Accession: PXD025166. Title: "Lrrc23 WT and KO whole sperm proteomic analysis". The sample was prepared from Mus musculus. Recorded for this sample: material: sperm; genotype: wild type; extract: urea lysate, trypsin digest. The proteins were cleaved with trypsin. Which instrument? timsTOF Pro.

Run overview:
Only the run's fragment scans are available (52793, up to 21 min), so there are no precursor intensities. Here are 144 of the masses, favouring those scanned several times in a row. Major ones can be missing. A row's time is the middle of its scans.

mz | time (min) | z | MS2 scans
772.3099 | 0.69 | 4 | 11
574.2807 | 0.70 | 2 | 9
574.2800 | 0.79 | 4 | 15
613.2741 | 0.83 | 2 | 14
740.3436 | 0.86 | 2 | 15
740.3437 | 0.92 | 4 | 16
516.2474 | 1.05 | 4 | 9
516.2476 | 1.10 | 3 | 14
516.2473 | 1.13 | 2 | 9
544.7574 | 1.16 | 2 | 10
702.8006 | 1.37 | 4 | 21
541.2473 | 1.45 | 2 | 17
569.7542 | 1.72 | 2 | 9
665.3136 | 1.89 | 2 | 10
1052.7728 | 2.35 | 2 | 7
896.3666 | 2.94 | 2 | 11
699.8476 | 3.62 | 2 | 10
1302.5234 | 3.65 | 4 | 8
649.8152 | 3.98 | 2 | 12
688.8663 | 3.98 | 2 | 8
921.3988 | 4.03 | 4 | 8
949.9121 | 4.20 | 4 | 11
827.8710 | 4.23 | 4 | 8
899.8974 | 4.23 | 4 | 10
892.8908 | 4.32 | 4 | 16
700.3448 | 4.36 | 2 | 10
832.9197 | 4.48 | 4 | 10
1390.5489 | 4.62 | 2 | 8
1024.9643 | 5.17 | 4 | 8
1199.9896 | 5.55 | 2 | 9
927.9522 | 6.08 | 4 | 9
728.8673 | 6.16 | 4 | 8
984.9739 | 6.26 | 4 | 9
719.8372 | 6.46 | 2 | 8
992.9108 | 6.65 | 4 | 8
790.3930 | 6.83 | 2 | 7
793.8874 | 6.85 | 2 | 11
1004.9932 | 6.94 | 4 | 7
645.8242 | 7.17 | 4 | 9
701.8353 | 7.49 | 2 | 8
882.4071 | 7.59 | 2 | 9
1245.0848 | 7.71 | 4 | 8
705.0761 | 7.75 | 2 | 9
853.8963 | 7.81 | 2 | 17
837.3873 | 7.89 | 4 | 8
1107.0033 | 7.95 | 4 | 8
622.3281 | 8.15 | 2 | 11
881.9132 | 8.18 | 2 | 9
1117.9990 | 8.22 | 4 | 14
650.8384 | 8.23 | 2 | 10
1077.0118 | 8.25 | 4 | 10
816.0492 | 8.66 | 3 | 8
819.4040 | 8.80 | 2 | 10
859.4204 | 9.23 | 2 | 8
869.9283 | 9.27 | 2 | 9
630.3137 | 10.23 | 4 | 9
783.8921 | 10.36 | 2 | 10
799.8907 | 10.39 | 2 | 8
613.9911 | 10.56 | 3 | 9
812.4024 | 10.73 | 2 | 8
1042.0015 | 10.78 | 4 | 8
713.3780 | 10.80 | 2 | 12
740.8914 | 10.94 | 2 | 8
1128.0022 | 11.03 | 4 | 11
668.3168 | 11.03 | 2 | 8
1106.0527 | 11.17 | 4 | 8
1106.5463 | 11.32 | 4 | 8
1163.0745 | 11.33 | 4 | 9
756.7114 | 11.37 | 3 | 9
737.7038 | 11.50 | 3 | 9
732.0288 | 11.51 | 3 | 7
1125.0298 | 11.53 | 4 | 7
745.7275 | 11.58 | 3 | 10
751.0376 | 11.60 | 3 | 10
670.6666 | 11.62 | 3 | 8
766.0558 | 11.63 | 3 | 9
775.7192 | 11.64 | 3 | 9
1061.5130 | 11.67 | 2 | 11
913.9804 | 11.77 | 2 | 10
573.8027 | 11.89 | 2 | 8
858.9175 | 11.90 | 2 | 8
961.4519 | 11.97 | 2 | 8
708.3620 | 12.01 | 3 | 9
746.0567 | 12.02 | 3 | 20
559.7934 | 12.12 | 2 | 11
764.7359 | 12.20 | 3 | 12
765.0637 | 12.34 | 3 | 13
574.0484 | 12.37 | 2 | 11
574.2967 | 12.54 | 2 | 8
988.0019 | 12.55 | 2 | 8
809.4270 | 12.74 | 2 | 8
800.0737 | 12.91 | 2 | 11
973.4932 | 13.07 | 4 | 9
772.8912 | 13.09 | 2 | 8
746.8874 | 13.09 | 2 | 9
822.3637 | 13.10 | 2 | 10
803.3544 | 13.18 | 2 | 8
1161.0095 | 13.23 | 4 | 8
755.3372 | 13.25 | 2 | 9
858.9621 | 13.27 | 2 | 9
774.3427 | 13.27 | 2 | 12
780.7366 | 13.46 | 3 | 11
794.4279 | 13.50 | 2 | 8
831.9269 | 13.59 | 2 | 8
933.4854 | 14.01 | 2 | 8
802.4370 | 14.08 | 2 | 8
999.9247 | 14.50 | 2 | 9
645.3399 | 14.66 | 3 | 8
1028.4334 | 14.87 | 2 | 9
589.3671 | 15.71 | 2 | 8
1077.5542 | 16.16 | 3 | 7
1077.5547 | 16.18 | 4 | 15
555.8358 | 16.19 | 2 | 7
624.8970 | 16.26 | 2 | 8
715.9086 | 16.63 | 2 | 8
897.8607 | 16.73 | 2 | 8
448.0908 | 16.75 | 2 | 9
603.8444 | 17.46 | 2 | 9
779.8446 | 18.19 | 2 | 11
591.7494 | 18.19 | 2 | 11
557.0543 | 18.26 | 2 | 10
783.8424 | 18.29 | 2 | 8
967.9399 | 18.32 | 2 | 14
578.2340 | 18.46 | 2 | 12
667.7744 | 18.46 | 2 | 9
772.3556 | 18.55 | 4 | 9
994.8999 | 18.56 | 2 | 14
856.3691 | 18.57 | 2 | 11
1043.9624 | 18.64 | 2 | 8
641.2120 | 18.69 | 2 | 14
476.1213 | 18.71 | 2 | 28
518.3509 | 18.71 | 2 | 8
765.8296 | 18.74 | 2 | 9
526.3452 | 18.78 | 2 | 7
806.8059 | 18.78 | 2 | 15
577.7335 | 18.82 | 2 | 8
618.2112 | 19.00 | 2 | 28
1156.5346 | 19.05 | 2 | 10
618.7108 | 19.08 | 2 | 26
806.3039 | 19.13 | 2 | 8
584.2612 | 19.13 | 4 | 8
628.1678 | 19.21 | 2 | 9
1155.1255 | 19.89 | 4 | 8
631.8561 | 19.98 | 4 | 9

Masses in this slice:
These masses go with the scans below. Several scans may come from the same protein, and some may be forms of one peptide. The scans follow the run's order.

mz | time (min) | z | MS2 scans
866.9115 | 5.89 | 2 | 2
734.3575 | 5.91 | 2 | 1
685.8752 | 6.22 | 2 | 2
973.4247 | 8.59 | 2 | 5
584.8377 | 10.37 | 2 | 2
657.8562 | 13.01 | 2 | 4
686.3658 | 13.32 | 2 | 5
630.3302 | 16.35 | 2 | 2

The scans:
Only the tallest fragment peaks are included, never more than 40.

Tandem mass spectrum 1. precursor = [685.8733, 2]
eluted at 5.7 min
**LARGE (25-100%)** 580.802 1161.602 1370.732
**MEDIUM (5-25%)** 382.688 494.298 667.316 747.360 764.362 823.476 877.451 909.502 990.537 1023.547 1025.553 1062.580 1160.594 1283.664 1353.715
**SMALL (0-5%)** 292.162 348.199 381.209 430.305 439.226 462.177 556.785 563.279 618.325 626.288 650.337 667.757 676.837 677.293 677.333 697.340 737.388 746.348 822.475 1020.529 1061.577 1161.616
Peak labels: y3 +AYK at 381.21, y4 +I at 494.30, y7 +SQI at 822.48, y8 +S at 909.50, y9 +N at 1023.55, y10 +H at 1160.59, y10(2+) at 580.80, b3 +PLH at 348.20, b7 at 764.36, b7(2+) at 382.69, b8 +I at 877.45, b8(2+) at 439.23, b9 +I at 990.54, b10 +A at 1061.58, b7-H2O at 746.35, precursor at 1370.73
Match: PLHNSSQIIAYK
Reliability: 0.99

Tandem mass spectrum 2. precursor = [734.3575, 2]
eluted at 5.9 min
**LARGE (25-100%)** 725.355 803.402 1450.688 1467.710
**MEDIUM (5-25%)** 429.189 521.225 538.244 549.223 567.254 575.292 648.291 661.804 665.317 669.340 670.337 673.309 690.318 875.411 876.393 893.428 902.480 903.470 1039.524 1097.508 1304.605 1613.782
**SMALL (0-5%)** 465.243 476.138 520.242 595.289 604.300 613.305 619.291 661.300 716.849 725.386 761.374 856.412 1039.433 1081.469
Peak labels: y5 at 575.29, y6 +D at 690.32, y7 +I at 803.40, y8 +V at 902.48, y9 +H at 1039.52, y10(2+) +W at 613.31, y11(2+) +N at 670.34, b3 +QNW at 429.19, b5 +HV at 665.32, b7 +ID at 893.43, b9 +GF at 1097.51, b11(2+) +HS at 661.30, y10-H2O(2+) at 604.30, b4-NH3 at 549.22, b5-NH3 at 648.29, b6-NH3 at 761.37, b7-H2O at 875.41, b7-NH3 at 876.39, b11-NH3 at 1304.61, precursor-H2O(2+) at 725.36, precursor at 1467.71, internal HVID at 465.24
Match: QNWHVIDGFHSK
Reliability: 0.99

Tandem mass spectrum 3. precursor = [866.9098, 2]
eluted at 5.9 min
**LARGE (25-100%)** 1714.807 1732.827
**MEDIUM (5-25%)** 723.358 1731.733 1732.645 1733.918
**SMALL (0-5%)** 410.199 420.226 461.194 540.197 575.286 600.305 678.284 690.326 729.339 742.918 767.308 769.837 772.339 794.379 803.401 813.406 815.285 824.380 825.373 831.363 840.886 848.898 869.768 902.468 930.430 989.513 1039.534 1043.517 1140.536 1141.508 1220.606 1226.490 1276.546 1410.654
Compared with scan 2, this peptide measures about 265.10 Da heavier. The peaks in common include that scan's y5, y6, y7, y8 and y9. Shifted by that mass: that scan's b5 to 930.43 (b7 here).
Peak labels: y5 at 575.29, y6 +D at 690.33, y7 +I at 803.40, y8 +V at 902.47, y9 +H at 1039.53, b6 at 831.36, b7 +V at 930.43, b8 +I at 1043.52, y13-NH3(2+) at 794.38, b9-H2O at 1140.54, b9-NH3 at 1141.51, precursor at 1732.83
Match: QHQNWHVIDGFHSK
Reliability: 0.90

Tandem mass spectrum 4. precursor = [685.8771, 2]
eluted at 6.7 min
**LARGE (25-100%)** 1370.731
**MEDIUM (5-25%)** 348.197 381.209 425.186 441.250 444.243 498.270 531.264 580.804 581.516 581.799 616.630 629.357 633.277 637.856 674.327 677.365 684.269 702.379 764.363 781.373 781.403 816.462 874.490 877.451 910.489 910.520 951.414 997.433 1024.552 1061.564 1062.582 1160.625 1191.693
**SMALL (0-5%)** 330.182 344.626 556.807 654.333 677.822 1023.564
Same precursor as scan 1. Shared peaks include scan 1's b3, b7, b8, b10, y3, y9 and y10(2+).
Peak labels: y3 +AYK at 381.21, y9 at 1023.56, y10 +H at 1160.63, y10(2+) at 580.80, b3 +PLH at 348.20, b7 at 764.36, b8 +I at 877.45, b10 +IA at 1061.56, b4-H2O at 444.24, b5-H2O at 531.26, precursor-NH3(2+) at 677.37, precursor at 1370.73
Match: PLHNSSQIIAYK
Reliability: 0.99

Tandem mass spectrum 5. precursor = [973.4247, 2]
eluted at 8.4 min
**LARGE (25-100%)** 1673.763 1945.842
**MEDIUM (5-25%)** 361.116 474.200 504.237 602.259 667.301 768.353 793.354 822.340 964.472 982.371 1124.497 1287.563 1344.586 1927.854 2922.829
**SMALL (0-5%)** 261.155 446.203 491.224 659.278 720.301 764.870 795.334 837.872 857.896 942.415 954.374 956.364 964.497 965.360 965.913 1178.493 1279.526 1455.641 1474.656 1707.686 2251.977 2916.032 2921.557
Peak labels: y2 +GK(cam) at 261.16, y4 +QD at 504.24, y5 +Y at 667.30, y6 +T at 768.35, y8 +PV at 964.47, y9 +C(cam) at 1124.50, y10 +Y at 1287.56, y11 +G at 1344.59, y14(2+) +ELQ at 857.90, b3 +C(cam)AE at 361.12, b4 +L at 474.20, b5 +Q at 602.26, b6 +G at 659.28, b7 +Y at 822.34, b8 +C(cam) at 982.37, b10 +PV at 1178.49, b11 +T at 1279.53, a4 at 446.20, a8 at 954.37, precursor at 1945.84
Match: C(cam)AELQGYC(cam)PVTYQDGK(cam)
Reliability: 0.30
Also possible: C(cam)AELQGYC(cam)PVTYQD(cam)GK, probability 0.25

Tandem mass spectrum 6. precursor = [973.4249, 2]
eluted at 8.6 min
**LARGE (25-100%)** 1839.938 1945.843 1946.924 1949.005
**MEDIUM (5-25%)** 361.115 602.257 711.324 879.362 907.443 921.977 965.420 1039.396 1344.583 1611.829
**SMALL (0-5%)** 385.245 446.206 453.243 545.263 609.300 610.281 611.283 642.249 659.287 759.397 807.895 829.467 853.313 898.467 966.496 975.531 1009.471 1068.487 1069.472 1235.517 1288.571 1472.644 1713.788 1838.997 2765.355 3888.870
Peak labels: none made
Match: no reliable match

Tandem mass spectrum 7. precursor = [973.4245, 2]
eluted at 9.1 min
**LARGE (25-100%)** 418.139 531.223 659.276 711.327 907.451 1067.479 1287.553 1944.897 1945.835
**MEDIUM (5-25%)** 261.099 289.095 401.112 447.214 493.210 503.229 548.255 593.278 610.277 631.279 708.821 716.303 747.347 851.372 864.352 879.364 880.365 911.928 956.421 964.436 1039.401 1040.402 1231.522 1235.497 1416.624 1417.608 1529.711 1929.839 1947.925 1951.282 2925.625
Peak labels: y4 at 447.21, y5 +Y at 610.28, y6 +T at 711.33, y8 +PV at 907.45, y9 +C(cam) at 1067.48, y11 +GY at 1287.55, b2 +(cam)-C(cam)A at 289.10, b3 +E at 418.14, b4 +L at 531.22, b5 +Q at 659.28, b6 +G at 716.30, b7 +Y at 879.36, b8 +C(cam) at 1039.40, b10 +PV at 1235.50, a2 at 261.10, a4 at 503.23, a7 at 851.37, precursor-H2O(2+) at 964.44, precursor at 1945.84, b8 iso1 at 1040.40
Match: (cam)-C(cam)AELQGYC(cam)PVTYQDGK
Reliability: 0.75

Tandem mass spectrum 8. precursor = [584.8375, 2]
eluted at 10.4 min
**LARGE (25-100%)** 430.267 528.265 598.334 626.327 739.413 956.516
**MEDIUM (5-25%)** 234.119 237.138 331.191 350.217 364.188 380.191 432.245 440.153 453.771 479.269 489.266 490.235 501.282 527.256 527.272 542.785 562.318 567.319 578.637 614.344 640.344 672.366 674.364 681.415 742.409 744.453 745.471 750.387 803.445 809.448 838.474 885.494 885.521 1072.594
Peak labels: y4 at 430.27, y5 +H at 567.32, y7 +EL at 809.45, y8 +F at 956.52, b4 at 489.27, b6 +LH at 739.41, b7 +V at 838.47, internal LHV at 350.22, internal ELH at 380.19, internal FELH at 527.26
Match: VIFELHVPSK
Reliability: 0.99

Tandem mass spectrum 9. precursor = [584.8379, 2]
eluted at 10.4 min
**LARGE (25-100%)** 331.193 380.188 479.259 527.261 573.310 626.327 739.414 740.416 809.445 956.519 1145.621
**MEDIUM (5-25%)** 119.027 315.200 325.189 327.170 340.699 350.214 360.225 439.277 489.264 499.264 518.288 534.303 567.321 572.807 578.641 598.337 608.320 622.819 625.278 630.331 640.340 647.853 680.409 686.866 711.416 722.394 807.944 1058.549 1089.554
The same precursor as scan 8 and at about the same time. Recurring here: scan 8's b4, b6, y5, y7 and y8.
Peak labels: y3 +PSK at 331.19, y5 +HV at 567.32, y6 +L at 680.41, y6(2+) at 340.70, y7 +E at 809.45, y8 +F at 956.52, b3 +VIF at 360.23, b4 +E at 489.26, b6 +LH at 739.41, a6 at 711.42, internal LHV at 350.21, internal ELH at 380.19, internal ELHV at 479.26, internal FELH at 527.26
Match: VIFELHVPSK
Reliability: 0.99

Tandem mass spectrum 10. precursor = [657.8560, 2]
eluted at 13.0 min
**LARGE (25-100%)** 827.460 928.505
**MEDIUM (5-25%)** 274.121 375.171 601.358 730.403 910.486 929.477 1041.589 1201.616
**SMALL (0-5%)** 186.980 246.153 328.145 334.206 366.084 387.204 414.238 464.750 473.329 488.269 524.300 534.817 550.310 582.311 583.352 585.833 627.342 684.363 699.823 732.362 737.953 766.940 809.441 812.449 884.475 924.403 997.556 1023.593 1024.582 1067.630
Peak labels: y2 +AR at 246.15, y5 +ELI at 601.36, y6 +E at 730.40, y7 +P at 827.46, y7(2+) at 414.24, y8 +T at 928.51, y8(2+) at 464.75, y9 +I at 1041.59, y10 +C(cam) at 1201.62, b2 +LC(cam) at 274.12, b3 +I at 387.20, y5-H2O at 583.35, y7-H2O at 809.44, y8-H2O at 910.49, y9-H2O at 1023.59, internal C(cam)IT at 375.17, internal PEELI at 582.31
Match: LC(cam)ITPEELIAR
Reliability: 0.99

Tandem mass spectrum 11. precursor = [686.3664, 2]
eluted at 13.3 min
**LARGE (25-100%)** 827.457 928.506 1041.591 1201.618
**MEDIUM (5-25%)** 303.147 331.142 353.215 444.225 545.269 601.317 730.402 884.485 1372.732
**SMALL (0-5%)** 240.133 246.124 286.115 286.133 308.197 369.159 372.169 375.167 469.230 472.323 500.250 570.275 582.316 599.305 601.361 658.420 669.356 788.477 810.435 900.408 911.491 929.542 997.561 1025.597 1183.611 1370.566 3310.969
Against scan 10, this peptide measures about 57.02 Da heavier. The peaks in common include scan 10's y5, y6, y7, y8, y9 and y10. Moved by the same mass: scan 10's b2 to 331.14, b3 to 444.23.
Peak labels: y4 at 472.32, y5 +E at 601.36, y6 +E at 730.40, y7 +P at 827.46, y8 +T at 928.51, y9 +I at 1041.59, y10 +C(cam) at 1201.62, y10(2+) at 601.32, b2 +(cam)-LC(cam) at 331.14, b3 +I at 444.23, b4 +T at 545.27, b7 +PEE at 900.41, y7-NH3 at 810.44, y8-NH3 at 911.49, y10-H2O at 1183.61, a2 at 303.15, internal C(cam)IT at 375.17, internal PEEL at 469.23
Match: (cam)-LC(cam)ITPEELIAR
Reliability: 0.85

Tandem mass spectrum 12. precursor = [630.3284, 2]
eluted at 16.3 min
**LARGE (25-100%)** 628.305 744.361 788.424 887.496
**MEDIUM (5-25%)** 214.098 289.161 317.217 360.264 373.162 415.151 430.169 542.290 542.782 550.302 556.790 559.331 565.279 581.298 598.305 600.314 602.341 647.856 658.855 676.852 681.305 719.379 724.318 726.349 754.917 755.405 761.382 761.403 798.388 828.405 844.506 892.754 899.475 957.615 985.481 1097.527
Peak labels: y5 at 602.34, y6 +W at 788.42, y7 +V at 887.50, b2 +WW at 373.16, internal WNE at 430.17
Match: WWVWNEVLK
Reliability: 0.90

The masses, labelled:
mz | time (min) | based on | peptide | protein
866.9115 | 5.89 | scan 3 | QHQNWHVIDGFHSK | Ak9
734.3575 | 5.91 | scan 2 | QNWHVIDGFHSK | Ak9
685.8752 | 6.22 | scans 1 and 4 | PLHNSSQIIAYK | Ak9
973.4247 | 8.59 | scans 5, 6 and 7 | (cam)-C(cam)AELQGYC(cam)PVTYQDGK (uncertain) | Ak9, if the peptide is right
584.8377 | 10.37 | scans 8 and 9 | VIFELHVPSK | Ak9
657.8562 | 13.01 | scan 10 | LC(cam)ITPEELIAR | Ak9
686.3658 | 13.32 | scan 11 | (cam)-LC(cam)ITPEELIAR | Ak9
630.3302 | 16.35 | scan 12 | WWVWNEVLK | Ak9

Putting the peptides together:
- Scans 1, 2, 3, 4, 8, 9, 10, 11 and 12: 6 peptides of Adenylate kinase 9 (Ak9, G3UYQ4). These scans cover residues 1502-1511, 1530-1541, 1559-1581 and 1608-1618 of its 1894 residues. Scans 5 and 7 may belong here too.